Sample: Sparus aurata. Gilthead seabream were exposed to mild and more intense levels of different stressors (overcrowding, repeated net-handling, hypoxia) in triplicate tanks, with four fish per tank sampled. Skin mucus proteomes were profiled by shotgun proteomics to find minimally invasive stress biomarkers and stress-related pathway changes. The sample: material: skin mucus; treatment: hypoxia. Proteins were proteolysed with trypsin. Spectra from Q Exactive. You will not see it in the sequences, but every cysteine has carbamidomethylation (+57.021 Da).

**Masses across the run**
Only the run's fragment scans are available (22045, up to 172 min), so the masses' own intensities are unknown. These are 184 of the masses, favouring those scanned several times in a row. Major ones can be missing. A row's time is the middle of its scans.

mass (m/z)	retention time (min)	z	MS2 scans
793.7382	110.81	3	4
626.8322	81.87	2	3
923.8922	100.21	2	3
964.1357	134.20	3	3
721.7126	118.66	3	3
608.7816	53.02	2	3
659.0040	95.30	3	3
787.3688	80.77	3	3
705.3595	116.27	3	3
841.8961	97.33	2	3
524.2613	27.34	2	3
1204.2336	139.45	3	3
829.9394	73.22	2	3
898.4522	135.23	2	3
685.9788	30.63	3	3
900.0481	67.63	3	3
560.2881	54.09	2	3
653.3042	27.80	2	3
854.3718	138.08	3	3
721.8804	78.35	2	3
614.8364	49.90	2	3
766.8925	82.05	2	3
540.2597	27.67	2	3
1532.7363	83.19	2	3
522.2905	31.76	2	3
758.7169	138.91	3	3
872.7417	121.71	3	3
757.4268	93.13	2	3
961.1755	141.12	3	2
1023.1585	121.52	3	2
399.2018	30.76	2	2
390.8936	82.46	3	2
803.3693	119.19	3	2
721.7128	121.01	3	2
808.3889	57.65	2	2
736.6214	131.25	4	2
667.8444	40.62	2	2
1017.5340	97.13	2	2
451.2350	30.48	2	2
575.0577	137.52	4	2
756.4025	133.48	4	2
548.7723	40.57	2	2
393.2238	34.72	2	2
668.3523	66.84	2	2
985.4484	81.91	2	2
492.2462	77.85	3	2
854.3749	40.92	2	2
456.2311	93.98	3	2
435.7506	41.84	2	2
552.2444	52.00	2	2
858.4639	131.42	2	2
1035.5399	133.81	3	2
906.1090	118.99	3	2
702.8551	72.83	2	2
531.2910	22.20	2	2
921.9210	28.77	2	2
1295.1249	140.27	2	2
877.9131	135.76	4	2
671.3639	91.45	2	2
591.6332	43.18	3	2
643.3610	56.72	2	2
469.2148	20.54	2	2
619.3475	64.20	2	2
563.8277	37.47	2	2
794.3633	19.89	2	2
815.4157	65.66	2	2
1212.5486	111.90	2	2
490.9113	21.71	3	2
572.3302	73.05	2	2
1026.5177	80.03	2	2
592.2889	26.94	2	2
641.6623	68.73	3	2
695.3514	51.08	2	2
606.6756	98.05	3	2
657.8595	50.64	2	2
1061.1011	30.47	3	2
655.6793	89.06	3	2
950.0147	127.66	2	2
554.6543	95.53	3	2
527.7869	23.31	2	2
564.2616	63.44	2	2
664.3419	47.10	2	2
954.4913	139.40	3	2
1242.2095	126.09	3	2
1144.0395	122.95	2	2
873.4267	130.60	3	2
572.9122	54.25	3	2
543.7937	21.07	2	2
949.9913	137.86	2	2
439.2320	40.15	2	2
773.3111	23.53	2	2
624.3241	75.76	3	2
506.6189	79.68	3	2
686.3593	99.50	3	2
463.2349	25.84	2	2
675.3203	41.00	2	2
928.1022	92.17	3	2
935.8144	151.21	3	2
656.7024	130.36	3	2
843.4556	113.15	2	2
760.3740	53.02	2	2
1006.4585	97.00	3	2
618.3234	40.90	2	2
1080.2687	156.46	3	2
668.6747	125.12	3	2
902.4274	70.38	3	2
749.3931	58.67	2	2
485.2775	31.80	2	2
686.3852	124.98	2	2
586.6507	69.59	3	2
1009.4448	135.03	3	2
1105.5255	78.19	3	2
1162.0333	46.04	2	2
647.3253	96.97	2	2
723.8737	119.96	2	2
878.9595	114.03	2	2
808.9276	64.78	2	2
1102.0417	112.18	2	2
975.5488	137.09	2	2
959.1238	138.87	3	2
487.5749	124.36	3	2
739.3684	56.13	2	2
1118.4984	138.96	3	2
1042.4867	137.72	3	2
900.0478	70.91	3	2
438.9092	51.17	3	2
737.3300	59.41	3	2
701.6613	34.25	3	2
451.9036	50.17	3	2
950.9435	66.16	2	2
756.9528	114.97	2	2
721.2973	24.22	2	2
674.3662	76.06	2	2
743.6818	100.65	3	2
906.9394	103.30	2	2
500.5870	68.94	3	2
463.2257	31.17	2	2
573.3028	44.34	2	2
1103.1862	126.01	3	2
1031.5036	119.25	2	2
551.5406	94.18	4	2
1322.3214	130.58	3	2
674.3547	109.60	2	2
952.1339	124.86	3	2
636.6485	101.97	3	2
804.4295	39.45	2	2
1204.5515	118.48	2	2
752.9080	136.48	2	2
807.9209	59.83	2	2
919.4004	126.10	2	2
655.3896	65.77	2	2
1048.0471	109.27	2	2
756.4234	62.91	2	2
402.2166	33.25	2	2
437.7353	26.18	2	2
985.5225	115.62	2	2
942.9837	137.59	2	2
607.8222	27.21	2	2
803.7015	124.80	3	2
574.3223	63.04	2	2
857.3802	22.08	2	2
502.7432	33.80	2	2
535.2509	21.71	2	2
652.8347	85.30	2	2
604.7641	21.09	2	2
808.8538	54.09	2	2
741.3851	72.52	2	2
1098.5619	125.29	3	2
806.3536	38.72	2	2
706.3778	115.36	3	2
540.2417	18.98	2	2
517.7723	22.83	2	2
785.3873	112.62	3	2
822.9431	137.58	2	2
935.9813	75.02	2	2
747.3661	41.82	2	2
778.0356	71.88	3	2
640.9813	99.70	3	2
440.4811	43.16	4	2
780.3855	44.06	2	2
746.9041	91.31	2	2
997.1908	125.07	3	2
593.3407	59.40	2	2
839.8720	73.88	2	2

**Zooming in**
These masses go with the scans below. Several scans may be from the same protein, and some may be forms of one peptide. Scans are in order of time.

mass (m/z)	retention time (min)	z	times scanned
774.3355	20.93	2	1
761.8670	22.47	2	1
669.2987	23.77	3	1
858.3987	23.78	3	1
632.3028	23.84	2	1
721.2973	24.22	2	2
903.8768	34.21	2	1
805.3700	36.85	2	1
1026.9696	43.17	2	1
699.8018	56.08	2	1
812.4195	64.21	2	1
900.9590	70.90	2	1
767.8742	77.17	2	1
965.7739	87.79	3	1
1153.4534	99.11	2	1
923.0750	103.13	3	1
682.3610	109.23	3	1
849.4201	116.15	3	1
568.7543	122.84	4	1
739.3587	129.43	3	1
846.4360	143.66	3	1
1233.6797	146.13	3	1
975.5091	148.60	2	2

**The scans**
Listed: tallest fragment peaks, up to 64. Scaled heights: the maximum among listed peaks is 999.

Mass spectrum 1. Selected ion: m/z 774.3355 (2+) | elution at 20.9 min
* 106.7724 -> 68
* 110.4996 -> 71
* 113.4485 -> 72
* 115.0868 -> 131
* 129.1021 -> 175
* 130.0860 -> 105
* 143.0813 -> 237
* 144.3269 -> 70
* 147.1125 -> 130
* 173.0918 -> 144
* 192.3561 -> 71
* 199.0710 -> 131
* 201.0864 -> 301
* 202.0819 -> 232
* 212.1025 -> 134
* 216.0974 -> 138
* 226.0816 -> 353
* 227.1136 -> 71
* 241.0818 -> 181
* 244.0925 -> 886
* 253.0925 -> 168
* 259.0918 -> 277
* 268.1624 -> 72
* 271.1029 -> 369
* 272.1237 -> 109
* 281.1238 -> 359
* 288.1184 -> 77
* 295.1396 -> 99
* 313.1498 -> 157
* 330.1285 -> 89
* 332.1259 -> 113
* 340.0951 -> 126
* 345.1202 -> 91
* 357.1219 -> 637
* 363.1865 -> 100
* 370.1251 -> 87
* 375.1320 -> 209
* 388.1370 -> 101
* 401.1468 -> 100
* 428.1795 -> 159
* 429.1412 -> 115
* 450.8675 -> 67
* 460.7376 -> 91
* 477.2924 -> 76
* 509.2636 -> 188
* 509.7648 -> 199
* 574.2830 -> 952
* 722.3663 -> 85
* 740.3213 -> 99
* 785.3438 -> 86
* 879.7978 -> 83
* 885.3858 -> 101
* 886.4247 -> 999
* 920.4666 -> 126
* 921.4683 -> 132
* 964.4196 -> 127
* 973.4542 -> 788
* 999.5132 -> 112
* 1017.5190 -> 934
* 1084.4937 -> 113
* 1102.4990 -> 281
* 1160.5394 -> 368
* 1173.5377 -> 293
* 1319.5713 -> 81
Assignment: ENMAESPNTPNTDK (prob. 0.99)
Interpreted peaks: y1-H2O 129.1021 | y1-NH3 130.0860 | y1 147.1125 | internal AE-CO 173.0918 | internal AE 201.0864 | internal PN 212.1025 | a2 216.0974 | b2-H2O 226.0816 | b2 244.0925 | internal AES 288.1184 | internal PNT-H2O 295.1396 | internal PNT 313.1498 | internal MAE 332.1259 | b3-H2O 357.1219 | y3 363.1865 | b3 375.1320 | internal ESPN 428.1795 | b4-NH3 429.1412 | y5 574.2830 | y8 886.4247 | y9 973.4542 | y10-H2O 1084.4937 | y10 1102.4990 | y11 1173.5377

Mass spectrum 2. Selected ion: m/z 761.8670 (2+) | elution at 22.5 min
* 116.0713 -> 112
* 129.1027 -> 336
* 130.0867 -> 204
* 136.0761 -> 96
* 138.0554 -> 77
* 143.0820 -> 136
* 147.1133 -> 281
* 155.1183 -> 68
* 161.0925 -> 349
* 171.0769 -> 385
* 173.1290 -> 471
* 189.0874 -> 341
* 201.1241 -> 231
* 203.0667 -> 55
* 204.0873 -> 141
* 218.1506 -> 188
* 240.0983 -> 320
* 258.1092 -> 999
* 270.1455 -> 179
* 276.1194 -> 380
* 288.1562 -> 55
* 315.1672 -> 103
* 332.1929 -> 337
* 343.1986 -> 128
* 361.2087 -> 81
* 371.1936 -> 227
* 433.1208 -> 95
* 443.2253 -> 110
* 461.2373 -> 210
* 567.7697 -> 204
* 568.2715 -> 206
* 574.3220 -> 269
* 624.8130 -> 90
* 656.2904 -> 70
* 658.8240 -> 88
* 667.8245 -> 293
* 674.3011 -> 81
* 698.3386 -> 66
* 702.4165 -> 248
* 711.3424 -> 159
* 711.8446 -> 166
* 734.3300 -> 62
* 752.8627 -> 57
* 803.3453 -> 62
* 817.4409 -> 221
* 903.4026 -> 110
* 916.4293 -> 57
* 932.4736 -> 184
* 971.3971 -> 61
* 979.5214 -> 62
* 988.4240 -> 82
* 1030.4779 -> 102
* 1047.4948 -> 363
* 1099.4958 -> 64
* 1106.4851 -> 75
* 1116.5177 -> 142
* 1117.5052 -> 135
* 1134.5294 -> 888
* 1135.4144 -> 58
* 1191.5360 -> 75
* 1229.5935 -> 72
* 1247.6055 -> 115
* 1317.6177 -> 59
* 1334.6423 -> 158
Assignment: TSSLSDDDKLENAK (prob. 0.99)
Interpreted peaks: y1-H2O 129.1027 | y1-NH3 130.0867 | y1 147.1133 | a2 161.0925 | b2-H2O 171.0769 | b2 189.0874 | y2-NH3 201.1241 | internal SD 203.0667 | y2 218.1506 | b3-H2O 258.1092 | internal SSL-H2O 270.1455 | b3 276.1194 | internal SSL 288.1562 | y3-NH3 315.1672 | y3 332.1929 | b4-H2O 371.1936 | internal SDDD 433.1208 | y4-H2O 443.2253 | y4 461.2373 | y10(2+) 567.7697 | y10(2+) 13C 568.2715 | y5 574.3220 | y12-H2O(2+) 658.8240 | y12(2+) 667.8245 | y6 702.4165 | y13(2+) 711.3424 | y13(2+) 13C 711.8446 | parent-H2O(2+) 752.8627 | y7 817.4409 | y8 932.4736 | y9-NH3 1030.4779 | y9 1047.4948 | y10-H2O 1116.5177 | y10-NH3 1117.5052 | y10 1134.5294 | b11 1191.5360 | y11-H2O 1229.5935 | y11 1247.6055 | y12-NH3 1317.6177 | y12 1334.6423

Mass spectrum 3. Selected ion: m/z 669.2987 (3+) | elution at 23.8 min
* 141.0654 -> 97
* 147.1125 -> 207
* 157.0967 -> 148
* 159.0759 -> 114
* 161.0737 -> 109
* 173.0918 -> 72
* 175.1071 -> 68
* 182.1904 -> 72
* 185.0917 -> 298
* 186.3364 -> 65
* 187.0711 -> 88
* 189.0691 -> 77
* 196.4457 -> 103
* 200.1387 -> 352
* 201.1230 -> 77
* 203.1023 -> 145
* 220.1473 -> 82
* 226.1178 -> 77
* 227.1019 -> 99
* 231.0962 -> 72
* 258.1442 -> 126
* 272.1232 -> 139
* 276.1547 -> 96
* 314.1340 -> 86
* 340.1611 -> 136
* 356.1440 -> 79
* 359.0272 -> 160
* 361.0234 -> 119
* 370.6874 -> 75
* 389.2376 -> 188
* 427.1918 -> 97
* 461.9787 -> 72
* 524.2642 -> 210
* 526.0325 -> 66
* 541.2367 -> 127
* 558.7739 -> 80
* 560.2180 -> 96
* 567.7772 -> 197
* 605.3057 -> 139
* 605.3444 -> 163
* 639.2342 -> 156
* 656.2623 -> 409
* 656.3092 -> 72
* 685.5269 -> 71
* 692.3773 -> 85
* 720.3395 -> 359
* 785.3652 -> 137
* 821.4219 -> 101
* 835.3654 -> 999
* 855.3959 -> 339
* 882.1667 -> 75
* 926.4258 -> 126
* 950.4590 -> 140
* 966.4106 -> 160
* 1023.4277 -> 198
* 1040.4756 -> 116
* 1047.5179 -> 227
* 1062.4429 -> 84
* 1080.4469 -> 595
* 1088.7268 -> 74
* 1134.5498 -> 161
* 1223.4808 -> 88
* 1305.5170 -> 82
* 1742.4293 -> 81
Assignment: AKPAGNSNDAGGMDDTDLEK (prob. 0.99)
Interpreted peaks: y1 147.1125 | internal DA-CO 159.0759 | internal GM-CO 161.0737 | internal DA 187.0711 | internal GM 189.0691 | b2 200.1387 | internal PAG 226.1178 | y2-H2O 258.1442 | y2 276.1547 | internal PAGN 340.1611 | b8(2+) 370.6874 | y3 389.2376 | internal PAGNS 427.1918 | internal PAGNSN 541.2367 | y6 720.3395 | y7 835.3654 | b9 855.3959 | b10 926.4258 | y8 966.4106 | y9 1023.4277 | b12 1040.4756 | y10-H2O 1062.4429 | y10 1080.4469

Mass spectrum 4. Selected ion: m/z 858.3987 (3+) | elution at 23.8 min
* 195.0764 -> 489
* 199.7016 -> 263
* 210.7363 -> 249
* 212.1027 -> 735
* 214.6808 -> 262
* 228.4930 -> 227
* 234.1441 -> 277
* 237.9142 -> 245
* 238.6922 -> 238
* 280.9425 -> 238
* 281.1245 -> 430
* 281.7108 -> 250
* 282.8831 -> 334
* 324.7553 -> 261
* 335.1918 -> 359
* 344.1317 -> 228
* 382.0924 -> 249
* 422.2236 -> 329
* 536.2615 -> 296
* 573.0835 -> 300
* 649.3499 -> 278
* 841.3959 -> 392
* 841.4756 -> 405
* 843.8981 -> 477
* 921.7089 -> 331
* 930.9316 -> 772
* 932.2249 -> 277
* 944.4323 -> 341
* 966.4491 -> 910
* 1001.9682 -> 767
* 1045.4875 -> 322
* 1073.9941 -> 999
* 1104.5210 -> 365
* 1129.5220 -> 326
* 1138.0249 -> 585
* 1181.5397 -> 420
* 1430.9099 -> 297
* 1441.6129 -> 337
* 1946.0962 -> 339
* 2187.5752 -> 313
Assignment: NPSQGSAASSPAEREPENDLNSTSK (prob. 0.99)
Interpreted peaks: b2-NH3 195.0764 | b2 212.1027 | y2 234.1441 | b3-H2O 281.1245 | y3 335.1918 | y4 422.2236 | y5 536.2615 | y6 649.3499 | y15(2+) 843.8981 | y17(2+) 930.9316 | y18(2+) 966.4491 | y19(2+) 1001.9682 | y20(2+) 1045.4875 | y21(2+) 1073.9941 | y10 1104.5210 | y22(2+) 1138.0249 | y23(2+) 1181.5397

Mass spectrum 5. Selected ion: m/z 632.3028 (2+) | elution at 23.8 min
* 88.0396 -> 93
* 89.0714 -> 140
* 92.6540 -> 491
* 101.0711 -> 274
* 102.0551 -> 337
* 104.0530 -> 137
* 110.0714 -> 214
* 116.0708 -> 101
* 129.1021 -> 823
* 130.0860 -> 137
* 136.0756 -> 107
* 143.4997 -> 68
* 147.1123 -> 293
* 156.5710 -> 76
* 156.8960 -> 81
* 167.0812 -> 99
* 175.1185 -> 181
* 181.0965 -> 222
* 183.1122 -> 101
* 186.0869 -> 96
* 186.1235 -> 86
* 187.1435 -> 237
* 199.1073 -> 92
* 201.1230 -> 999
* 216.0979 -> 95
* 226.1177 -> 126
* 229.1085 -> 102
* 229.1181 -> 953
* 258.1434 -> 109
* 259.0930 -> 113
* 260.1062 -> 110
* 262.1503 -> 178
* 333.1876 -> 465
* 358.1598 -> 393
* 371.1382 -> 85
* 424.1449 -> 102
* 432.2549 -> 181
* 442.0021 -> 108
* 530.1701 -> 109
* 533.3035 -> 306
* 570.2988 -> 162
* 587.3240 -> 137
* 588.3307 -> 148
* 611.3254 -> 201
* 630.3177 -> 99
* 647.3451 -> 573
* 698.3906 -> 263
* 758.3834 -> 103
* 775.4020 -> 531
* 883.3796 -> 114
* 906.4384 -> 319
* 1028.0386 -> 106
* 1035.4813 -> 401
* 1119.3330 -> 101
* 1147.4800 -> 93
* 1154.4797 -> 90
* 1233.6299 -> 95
Assignment: VEEMQNTVASR (prob. 0.99)
Interpreted peaks: imm(Q) 101.0711 | imm(E) 102.0551 | imm(M) 104.0530 | y1 175.1185 | a2 201.1230 | internal NT 216.0979 | b2 229.1181 | internal VAS 258.1434 | internal EE 259.0930 | internal MQ 260.1062 | y2 262.1503 | y3 333.1876 | b3 358.1598 | y4 432.2549 | y5 533.3035 | y6-NH3 630.3177 | y6 647.3451 | y7-NH3 758.3834 | y7 775.4020 | y8 906.4384 | y9 1035.4813

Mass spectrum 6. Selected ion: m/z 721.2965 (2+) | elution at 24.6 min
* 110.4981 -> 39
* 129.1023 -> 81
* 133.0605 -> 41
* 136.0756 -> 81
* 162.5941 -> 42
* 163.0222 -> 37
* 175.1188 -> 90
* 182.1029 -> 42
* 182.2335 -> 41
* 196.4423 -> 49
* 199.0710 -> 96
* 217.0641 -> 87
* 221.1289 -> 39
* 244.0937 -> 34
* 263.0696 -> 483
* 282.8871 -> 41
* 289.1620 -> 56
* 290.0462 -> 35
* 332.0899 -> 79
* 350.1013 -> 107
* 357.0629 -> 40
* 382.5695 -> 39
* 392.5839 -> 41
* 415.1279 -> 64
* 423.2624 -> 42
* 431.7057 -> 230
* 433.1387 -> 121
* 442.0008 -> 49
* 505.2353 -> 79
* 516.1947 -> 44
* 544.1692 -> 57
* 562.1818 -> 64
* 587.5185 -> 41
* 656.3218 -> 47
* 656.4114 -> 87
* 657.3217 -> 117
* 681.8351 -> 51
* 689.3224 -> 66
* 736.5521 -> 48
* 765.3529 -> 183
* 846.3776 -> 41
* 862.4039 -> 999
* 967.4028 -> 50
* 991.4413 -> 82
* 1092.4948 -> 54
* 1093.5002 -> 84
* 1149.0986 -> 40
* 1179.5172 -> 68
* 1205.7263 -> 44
Assignment: M[Oxidation]DSTEPPYSENR (prob. 0.99)
Interpreted peaks: imm(Y) 136.0756 | y1 175.1188 | b2-CH4SO 199.0710 | internal EN 244.0937 | b2 263.0696 | y2 289.1620 | b3-H2O 332.0899 | b3 350.1013 | y7(2+) 431.7057 | b4-H2O 433.1387 | y4 505.2353 | b5-CH4SO 516.1947 | b5-H2O 562.1818 | y6 765.3529 | y7 862.4039 | y8 991.4413 | y9 1092.4948 | y10 1179.5172

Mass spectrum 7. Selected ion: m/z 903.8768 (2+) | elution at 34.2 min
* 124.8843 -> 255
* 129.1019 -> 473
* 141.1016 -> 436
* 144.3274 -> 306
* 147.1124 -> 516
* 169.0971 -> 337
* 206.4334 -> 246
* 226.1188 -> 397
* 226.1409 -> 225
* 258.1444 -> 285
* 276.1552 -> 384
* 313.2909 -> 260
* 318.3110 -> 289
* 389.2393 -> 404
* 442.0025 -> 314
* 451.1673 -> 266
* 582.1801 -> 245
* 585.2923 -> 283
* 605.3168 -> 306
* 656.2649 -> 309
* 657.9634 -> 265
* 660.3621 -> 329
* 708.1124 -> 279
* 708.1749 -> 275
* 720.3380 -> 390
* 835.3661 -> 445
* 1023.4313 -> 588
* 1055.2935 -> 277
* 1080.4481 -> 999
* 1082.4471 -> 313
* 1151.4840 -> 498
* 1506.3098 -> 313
Against scan 3, this peptide measures about 199.14 Da lighter. Recurring here: scan 3's y1, y2, y3, y6, y7, y9 and y10. Shifted by that mass: scan 3's b9 to 656.2649 (b7 here).
Assignment: PAGNSNDAGGMDDTDLEK (prob. 0.99)
Interpreted peaks: y1-H2O 129.1019 | a2 141.1016 | y1 147.1124 | b2 169.0971 | b3 226.1188 | y2-H2O 258.1444 | y2 276.1552 | y3 389.2393 | y5 605.3168 | b7 656.2649 | y6 720.3380 | y7 835.3661 | y9 1023.4313 | y10 1080.4481 | y11 1151.4840

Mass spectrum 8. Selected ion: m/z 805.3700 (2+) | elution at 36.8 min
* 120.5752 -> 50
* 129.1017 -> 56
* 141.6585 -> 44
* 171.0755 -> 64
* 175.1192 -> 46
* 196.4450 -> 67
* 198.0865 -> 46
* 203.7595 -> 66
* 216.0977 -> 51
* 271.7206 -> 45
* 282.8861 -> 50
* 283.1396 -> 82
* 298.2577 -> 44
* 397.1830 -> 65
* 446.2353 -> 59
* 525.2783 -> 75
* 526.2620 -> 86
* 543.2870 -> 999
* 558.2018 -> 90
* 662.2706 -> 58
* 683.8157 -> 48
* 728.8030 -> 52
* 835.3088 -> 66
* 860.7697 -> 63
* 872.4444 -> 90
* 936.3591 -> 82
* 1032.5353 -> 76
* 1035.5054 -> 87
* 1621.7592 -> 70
Assignment: QSEETYDTIPGQNK (prob. 0.90)
Interpreted peaks: y1-H2O 129.1017 | b2-H2O 198.0865 | b2 216.0977 | internal PGQ 283.1396 | internal PGQN 397.1830 | y4 446.2353 | y5-NH3 526.2620 | y5 543.2870 | b5-NH3 558.2018 | b7-H2O 835.3088 | y8 872.4444 | b8-H2O 936.3591 | y9 1035.5054

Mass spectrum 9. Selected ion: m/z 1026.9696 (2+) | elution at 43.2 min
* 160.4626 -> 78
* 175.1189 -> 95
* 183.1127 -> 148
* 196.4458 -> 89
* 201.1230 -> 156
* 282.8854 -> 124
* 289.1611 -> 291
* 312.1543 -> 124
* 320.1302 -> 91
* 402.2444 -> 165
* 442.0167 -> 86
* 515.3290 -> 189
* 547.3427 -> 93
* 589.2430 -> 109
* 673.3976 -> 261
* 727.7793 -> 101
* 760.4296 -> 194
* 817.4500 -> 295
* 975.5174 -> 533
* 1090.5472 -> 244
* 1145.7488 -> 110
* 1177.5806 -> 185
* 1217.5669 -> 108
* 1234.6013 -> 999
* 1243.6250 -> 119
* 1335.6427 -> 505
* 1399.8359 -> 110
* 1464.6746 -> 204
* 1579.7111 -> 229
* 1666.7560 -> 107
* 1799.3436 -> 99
Assignment: VTEGSDGTGSDETGSGTLLNR (prob. 0.99)
Interpreted peaks: y1 175.1189 | b2-H2O 183.1127 | b2 201.1230 | y2 289.1611 | b3-H2O 312.1543 | y3 402.2444 | y4 515.3290 | b6 589.2430 | y6 673.3976 | y7 760.4296 | y8 817.4500 | y16 1579.7111 | y17 1666.7560

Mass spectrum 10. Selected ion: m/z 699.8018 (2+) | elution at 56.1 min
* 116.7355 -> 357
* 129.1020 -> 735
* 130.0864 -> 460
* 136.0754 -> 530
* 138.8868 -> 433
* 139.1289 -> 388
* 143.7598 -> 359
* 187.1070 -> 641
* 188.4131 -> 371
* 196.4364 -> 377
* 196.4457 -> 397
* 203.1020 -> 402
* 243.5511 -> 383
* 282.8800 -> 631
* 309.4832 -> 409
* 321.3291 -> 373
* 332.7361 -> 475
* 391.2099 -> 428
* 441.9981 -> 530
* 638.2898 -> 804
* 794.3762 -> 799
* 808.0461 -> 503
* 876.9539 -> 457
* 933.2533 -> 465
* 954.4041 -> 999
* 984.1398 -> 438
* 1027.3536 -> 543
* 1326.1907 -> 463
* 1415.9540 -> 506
Assignment: DVTECGVDFNSR (prob. 0.90)
Interpreted peaks: a2 187.1070 | y5 638.2898 | y7 794.3762 | y8 954.4041

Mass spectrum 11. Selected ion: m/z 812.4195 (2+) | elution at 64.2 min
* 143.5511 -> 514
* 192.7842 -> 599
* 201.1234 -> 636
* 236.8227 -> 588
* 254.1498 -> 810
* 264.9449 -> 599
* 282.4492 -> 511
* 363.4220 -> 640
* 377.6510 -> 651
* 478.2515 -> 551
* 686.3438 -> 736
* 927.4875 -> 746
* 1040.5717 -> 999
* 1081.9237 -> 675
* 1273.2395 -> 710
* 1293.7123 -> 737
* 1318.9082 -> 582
Assignment: GADSPGVLAAVDSTVHK (prob. 0.90)
Interpreted peaks: internal PGV 254.1498 | y6 686.3438 | y9 927.4875 | y10 1040.5717 | y13 1293.7123

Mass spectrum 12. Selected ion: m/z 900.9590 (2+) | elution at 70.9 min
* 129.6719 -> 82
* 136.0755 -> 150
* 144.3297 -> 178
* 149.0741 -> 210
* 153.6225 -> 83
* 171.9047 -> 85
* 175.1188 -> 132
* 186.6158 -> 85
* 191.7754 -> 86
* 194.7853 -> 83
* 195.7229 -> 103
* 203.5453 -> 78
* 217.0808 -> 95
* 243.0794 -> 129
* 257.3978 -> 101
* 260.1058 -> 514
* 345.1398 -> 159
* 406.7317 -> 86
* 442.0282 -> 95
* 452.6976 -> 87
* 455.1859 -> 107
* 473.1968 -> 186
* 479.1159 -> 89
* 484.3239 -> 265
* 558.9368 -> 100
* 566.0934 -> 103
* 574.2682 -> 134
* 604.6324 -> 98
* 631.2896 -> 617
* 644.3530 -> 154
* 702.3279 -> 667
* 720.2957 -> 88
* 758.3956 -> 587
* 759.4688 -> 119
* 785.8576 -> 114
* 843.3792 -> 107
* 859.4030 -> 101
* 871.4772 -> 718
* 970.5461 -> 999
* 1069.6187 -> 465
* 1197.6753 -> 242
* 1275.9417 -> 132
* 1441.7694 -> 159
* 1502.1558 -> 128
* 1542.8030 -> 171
Assignment: MQTDQQVVINCPIVR (prob. 0.99)
Interpreted peaks: y1 175.1188 | internal TD 217.0808 | b2-NH3 243.0794 | b2 260.1058 | internal QTD 345.1398 | internal QTDQ 473.1968 | y4 484.3239 | y5 644.3530 | y6 758.3956 | y7 871.4772 | y8 970.5461 | y9 1069.6187 | y10 1197.6753

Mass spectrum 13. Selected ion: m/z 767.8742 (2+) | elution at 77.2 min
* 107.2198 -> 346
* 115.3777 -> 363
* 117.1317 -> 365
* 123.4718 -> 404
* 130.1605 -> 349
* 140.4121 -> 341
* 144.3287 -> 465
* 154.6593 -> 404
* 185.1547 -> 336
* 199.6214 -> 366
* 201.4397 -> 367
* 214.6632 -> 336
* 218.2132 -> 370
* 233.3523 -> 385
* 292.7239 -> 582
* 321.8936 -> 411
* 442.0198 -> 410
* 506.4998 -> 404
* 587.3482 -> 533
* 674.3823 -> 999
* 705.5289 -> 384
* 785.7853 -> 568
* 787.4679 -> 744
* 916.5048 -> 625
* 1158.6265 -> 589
Assignment: LAGDDM[Oxidation]EISAVELR (prob. 0.90)
Interpreted peaks: y5 587.3482 | y6 674.3823 | y7 787.4679 | y8 916.5048

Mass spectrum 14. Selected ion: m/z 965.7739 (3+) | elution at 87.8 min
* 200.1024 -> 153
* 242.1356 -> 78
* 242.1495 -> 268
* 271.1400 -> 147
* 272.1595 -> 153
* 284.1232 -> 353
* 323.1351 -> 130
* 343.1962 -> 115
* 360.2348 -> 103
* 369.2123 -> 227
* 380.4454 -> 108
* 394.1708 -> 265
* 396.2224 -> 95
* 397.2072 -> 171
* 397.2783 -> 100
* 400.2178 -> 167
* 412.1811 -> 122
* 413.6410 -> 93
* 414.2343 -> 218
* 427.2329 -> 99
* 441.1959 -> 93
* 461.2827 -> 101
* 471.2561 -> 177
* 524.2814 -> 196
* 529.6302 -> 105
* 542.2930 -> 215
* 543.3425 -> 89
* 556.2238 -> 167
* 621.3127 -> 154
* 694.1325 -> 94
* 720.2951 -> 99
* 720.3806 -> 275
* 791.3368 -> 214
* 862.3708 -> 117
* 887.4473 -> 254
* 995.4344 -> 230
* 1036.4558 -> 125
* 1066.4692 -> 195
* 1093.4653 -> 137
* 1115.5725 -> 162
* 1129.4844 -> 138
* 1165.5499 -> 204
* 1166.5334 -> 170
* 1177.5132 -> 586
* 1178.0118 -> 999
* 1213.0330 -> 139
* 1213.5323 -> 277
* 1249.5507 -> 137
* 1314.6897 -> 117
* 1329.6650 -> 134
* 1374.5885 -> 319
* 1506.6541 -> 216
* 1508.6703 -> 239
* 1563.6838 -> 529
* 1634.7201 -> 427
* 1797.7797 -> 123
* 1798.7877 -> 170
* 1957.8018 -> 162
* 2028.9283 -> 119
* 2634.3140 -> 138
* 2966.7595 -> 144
Assignment: TGLQAAPADLCYAGPEDVACDVCTGRK (prob. 0.99)
Interpreted peaks: internal QAA 271.1400 | b3 272.1595 | internal PAD 284.1232 | y3 360.2348 | internal PADL 397.2072 | b4 400.2178 | internal PEDV 441.1959 | y4 461.2827 | b5 471.2561 | b6-H2O 524.2814 | b6 542.2930 | y5 621.3127 | internal PADLCY 720.2951 | y6 720.3806 | y8 995.4344 | y9 1066.4692 | y19(2+) 1093.4653 | y10 1165.5499 | y21(2+) 1177.5132 | y21(2+) 13C 1178.0118 | y22(2+) 1213.0330 | y22(2+) 13C 1213.5323 | y13 1506.6541 | y14 1563.6838 | y15 1634.7201 | y16 1797.7797 | y16 13C 1798.7877 | y17 1957.8018

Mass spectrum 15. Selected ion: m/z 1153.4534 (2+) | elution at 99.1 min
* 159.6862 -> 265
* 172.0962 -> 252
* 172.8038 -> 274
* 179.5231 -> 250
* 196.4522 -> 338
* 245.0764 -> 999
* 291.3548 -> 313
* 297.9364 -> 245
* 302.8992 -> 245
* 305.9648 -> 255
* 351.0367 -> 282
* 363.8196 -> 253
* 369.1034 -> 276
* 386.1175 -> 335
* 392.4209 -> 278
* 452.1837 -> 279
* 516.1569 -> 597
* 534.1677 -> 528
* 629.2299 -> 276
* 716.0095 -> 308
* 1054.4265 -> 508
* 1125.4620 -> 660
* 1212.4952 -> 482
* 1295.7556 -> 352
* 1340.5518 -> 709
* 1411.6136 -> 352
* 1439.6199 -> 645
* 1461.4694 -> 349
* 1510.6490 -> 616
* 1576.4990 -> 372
Assignment: FSAFDYADHASQVAESSDDED (prob. 0.90)
Interpreted peaks: y2-H2O 245.0764 | b9 1054.4265 | b10 1125.4620 | b11 1212.4952 | b12 1340.5518 | b13 1439.6199 | b14 1510.6490

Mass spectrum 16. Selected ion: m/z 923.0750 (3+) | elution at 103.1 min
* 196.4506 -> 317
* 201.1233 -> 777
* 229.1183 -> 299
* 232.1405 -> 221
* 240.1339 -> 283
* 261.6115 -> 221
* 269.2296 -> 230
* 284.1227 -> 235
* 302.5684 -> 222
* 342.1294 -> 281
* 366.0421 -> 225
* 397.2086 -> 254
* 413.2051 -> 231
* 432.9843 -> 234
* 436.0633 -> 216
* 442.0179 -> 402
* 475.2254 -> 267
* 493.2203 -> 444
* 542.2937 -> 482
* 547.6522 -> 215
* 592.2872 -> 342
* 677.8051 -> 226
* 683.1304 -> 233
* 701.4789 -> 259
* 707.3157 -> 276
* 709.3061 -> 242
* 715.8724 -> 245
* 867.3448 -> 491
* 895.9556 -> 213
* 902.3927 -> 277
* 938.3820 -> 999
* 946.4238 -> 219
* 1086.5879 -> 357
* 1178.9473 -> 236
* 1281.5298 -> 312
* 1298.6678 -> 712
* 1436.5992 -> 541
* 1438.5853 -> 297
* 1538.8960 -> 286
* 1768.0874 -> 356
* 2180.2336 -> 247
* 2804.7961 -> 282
Against scan 14, the neutral mass is about 128.10 Da lighter. Recurring here: scan 14's b6. Shifted by that mass: that scan's y3 to 232.1405 (y2 here), y5 to 493.2203 (y4 here), y6 to 592.2872 (y5 here), y8 to 867.3448 (y7 here), y9 to 938.3820 (y8 here).
Assignment: TGLQAAPADLCYAGPEDVACDVCTGR (prob. 0.90)
Interpreted peaks: y2 232.1405 | internal AAP 240.1339 | internal PAD 284.1227 | internal PED 342.1294 | internal PADL 397.2086 | y4 493.2203 | b6 542.2937 | y5 592.2872 | y6 707.3157 | y7 867.3448 | y8 938.3820 | y11 1281.5298

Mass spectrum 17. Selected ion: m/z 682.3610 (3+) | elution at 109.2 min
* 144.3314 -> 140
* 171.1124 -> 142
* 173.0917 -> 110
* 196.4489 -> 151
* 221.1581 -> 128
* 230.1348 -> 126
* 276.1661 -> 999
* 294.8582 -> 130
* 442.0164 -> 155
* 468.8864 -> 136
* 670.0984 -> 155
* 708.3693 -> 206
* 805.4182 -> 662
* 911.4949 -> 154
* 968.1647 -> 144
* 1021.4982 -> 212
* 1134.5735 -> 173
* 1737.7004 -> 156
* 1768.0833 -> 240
Assignment: ATVGGQQVAVIDTPGLFDTR (prob. 0.90)
Interpreted peaks: internal VA 171.1124 | b2 173.0917 | y2 276.1661 | y6 708.3693 | y7 805.4182 | b10 911.4949 | y9 1021.4982 | y10 1134.5735

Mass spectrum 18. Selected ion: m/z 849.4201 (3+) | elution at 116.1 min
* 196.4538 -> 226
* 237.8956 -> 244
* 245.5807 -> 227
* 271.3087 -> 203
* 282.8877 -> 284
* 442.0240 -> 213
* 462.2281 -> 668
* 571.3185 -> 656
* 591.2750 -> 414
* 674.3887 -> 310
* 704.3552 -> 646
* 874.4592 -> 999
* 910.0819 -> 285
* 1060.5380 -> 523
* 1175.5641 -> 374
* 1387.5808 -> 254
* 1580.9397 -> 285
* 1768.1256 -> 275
Assignment: YPALTKPENEDIDWGLLEGETR (prob. 0.90)
Interpreted peaks: y4 462.2281 | y5 591.2750 | b6 674.3887 | y6 704.3552 | y8 874.4592 | y9 1060.5380 | y10 1175.5641

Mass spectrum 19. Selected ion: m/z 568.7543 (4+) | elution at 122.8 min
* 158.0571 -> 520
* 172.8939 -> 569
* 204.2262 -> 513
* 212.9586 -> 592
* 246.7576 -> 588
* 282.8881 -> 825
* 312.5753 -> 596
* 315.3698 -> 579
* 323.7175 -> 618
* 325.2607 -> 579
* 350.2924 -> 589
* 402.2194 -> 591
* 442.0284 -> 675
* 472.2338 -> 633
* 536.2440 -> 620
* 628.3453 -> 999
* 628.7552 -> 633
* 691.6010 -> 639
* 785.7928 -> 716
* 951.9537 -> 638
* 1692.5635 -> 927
Assignment: DGLLSEKEASCQTSTEEMEK (prob. 0.60)
Interpreted peaks: b9(2+) 472.2338 | y4 536.2440

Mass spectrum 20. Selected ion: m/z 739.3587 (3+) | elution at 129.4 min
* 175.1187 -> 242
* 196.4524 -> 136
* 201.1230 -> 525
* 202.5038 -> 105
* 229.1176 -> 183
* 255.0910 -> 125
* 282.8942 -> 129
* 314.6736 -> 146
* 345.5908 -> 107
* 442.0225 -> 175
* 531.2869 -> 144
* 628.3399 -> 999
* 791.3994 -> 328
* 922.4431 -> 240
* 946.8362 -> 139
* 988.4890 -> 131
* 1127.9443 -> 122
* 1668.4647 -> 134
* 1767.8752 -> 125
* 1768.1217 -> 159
Assignment: none found

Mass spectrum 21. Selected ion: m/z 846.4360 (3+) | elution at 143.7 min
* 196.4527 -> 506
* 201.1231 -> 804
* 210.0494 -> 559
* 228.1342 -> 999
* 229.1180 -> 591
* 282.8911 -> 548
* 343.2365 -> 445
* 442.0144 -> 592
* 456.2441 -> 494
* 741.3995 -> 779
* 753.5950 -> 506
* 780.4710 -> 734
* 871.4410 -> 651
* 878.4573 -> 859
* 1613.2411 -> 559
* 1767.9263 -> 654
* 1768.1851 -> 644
Assignment: LDINLLDNVVNCLYHGVGPQQR (prob. 0.60)
Interpreted peaks: a2 201.1231 | b2 229.1180 | b4 456.2441 | y7 741.3995 | y8 878.4573

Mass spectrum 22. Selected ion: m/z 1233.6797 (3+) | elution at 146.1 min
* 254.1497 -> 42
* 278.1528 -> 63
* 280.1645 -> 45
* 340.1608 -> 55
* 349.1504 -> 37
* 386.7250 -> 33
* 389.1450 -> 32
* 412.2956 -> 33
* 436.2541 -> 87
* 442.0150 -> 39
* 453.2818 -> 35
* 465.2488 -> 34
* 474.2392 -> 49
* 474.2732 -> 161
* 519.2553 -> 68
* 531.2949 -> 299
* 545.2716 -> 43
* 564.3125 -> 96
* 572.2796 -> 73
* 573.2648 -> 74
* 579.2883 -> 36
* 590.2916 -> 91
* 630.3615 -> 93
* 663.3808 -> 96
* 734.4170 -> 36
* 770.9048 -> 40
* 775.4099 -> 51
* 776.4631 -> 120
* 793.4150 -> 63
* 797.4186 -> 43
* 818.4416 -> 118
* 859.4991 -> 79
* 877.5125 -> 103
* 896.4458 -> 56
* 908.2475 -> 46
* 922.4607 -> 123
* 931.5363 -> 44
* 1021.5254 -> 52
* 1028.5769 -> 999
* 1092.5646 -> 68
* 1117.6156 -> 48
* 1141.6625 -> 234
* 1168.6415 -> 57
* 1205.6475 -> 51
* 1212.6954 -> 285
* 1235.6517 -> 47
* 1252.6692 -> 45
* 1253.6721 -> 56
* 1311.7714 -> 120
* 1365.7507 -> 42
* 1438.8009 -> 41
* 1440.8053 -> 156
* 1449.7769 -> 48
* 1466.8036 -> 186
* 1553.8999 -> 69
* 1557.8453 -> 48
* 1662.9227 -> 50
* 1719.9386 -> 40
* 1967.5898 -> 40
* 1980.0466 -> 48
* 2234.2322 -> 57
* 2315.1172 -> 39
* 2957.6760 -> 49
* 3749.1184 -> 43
Assignment: NSFGLAPAGPLQVLTPVGPNQSIEVALPLSTVGPVMK (prob. 0.99)
Interpreted peaks: internal PVG 254.1497 | y2 278.1528 | internal PNQ 340.1608 | b3 349.1504 | b4-NH3 389.1450 | internal PAGPL 436.2541 | y4 474.2732 | b5 519.2553 | y5 531.2949 | internal PAGPLQ 564.3125 | b6-H2O 572.2796 | b6-NH3 573.2648 | b6 590.2916 | y6 630.3615 | y8 818.4416 | y9 931.5363 | y10 1028.5769 | y11 1141.6625 | y12 1212.6954 | b13-NH3 1235.6517 | b13 1252.6692 | b13 13C 1253.6721 | y13 1311.7714 | b14 1365.7507 | a15 1438.8009 | y14 1440.8053 | b15-NH3 1449.7769 | b15 1466.8036 | y15 1553.8999 | b17 1662.9227 | b18 1719.9386

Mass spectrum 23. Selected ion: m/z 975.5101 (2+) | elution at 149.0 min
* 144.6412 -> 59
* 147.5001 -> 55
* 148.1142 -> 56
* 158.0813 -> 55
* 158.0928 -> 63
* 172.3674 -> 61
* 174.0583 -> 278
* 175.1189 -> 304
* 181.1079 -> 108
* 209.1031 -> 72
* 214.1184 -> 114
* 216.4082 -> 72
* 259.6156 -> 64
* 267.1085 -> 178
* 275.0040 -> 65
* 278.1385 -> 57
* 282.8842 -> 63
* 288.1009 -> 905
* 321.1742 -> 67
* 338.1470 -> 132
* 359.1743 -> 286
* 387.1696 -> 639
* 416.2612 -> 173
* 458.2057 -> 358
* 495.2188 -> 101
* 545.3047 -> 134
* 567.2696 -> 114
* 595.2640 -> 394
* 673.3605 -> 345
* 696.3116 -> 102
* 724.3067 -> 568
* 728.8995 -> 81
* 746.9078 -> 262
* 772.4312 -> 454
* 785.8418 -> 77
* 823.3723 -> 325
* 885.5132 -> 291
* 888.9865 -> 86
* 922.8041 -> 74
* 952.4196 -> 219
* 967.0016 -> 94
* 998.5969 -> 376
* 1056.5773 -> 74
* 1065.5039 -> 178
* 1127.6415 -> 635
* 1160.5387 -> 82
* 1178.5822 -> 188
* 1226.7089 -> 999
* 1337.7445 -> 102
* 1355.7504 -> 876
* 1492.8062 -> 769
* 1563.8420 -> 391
Assignment: [Acetyl]-MNVAHEVELLVQEIQR (prob. 0.99)
Interpreted peaks: y1-NH3 158.0928 | b1 174.0583 | y1 175.1189 | internal AH-CO 181.1079 | internal AH 209.1031 | internal NV 214.1184 | internal HE 267.1085 | b2 288.1009 | internal AHE 338.1470 | a3 359.1743 | b3 387.1696 | y3 416.2612 | b4 458.2057 | internal HEVE 495.2188 | y4 545.3047 | a5 567.2696 | b5 595.2640 | y5 673.3605 | a6 696.3116 | b6 724.3067 | y12(2+) 746.9078 | y6 772.4312 | b7 823.3723 | y7 885.5132 | y15(2+) 888.9865 | b8 952.4196 | parent-NH3(2+) 967.0016 | y8 998.5969 | b9 1065.5039 | y9 1127.6415 | b10 1178.5822 | y10 1226.7089 | y11-H2O 1337.7445 | y11 1355.7504 | y12 1492.8062 | y13 1563.8420

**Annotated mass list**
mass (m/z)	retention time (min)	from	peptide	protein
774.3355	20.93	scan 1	ENMAESPNTPNTDK	ppp1r12c
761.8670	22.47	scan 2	TSSLSDDDKLENAK	PLS3
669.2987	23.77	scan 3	AKPAGNSNDAGGMDDTDLEK	vaspb
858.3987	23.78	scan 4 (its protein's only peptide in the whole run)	NPSQGSAASSPAEREPENDLNSTSK	RUFY1 (rests on one peptide)
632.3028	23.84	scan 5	VEEMQNTVASR	GOLGA3
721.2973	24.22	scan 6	M[Oxidation]DSTEPPYSENR	Elongation factor 1-alpha (A0A671YTW0)
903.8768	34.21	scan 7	PAGNSNDAGGMDDTDLEK	vaspb
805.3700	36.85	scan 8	QSEETYDTIPGQNK	IPO5
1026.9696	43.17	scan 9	VTEGSDGTGSDETGSGTLLNR	a variant or close relative of NACHT domain-containing protein (A0A671XAQ4)
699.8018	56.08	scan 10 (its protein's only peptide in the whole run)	DVTECGVDFNSR	MCMBP (rests on one peptide)
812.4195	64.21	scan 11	GADSPGVLAAVDSTVHK	PDIA5
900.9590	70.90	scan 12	MQTDQQVVINCPIVR	vaspb
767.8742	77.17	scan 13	LAGDDM[Oxidation]EISAVELR	calpain-2 (U5YQL7)
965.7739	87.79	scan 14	TGLQAAPADLCYAGPEDVACDVCTGRK	Tripartite motif-containing protein 16-like (A0A671WRW1)
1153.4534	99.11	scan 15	FSAFDYADHASQVAESSDDED	IFIH1
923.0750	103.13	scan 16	TGLQAAPADLCYAGPEDVACDVCTGR	Tripartite motif-containing protein 16-like (A0A671WRW1)
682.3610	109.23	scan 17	ATVGGQQVAVIDTPGLFDTR	GTPase IMAP family member 7-like (A0A671V9X4)
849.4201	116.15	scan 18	YPALTKPENEDIDWGLLEGETR	PLS3
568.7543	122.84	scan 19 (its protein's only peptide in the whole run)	DGLLSEKEASCQTSTEEMEK (uncertain)	Centromere-associated protein E (A0A671W2N3), if the peptide is right (rests on one peptide)
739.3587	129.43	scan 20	unlabelled	-
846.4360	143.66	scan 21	LDINLLDNVVNCLYHGVGPQQR (uncertain)	XPO1, if the peptide is right
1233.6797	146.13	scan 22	NSFGLAPAGPLQVLTPVGPNQSIEVALPLSTVGPVMK	AP1B1
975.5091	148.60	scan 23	[Acetyl]-MNVAHEVELLVQEIQR	ABRACL

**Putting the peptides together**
- Scans 2 and 18: 2 peptides of Plastin-3 (PLS3, A0A671X3K8). These scans cover residues 373-394 and 570-583 of its 627 residues.
- Scans 3, 7 and 12: 3 peptides of Vasodilator-stimulated phosphoprotein (vaspb, A0A671V2Q8). These scans cover residues 54-68 and 374-393 of its 426 residues.
- Scans 14 and 16: 2 peptides of Tripartite motif-containing protein 16-like (A0A671WRW1). These scans cover residues 83-109 of its 555 residues.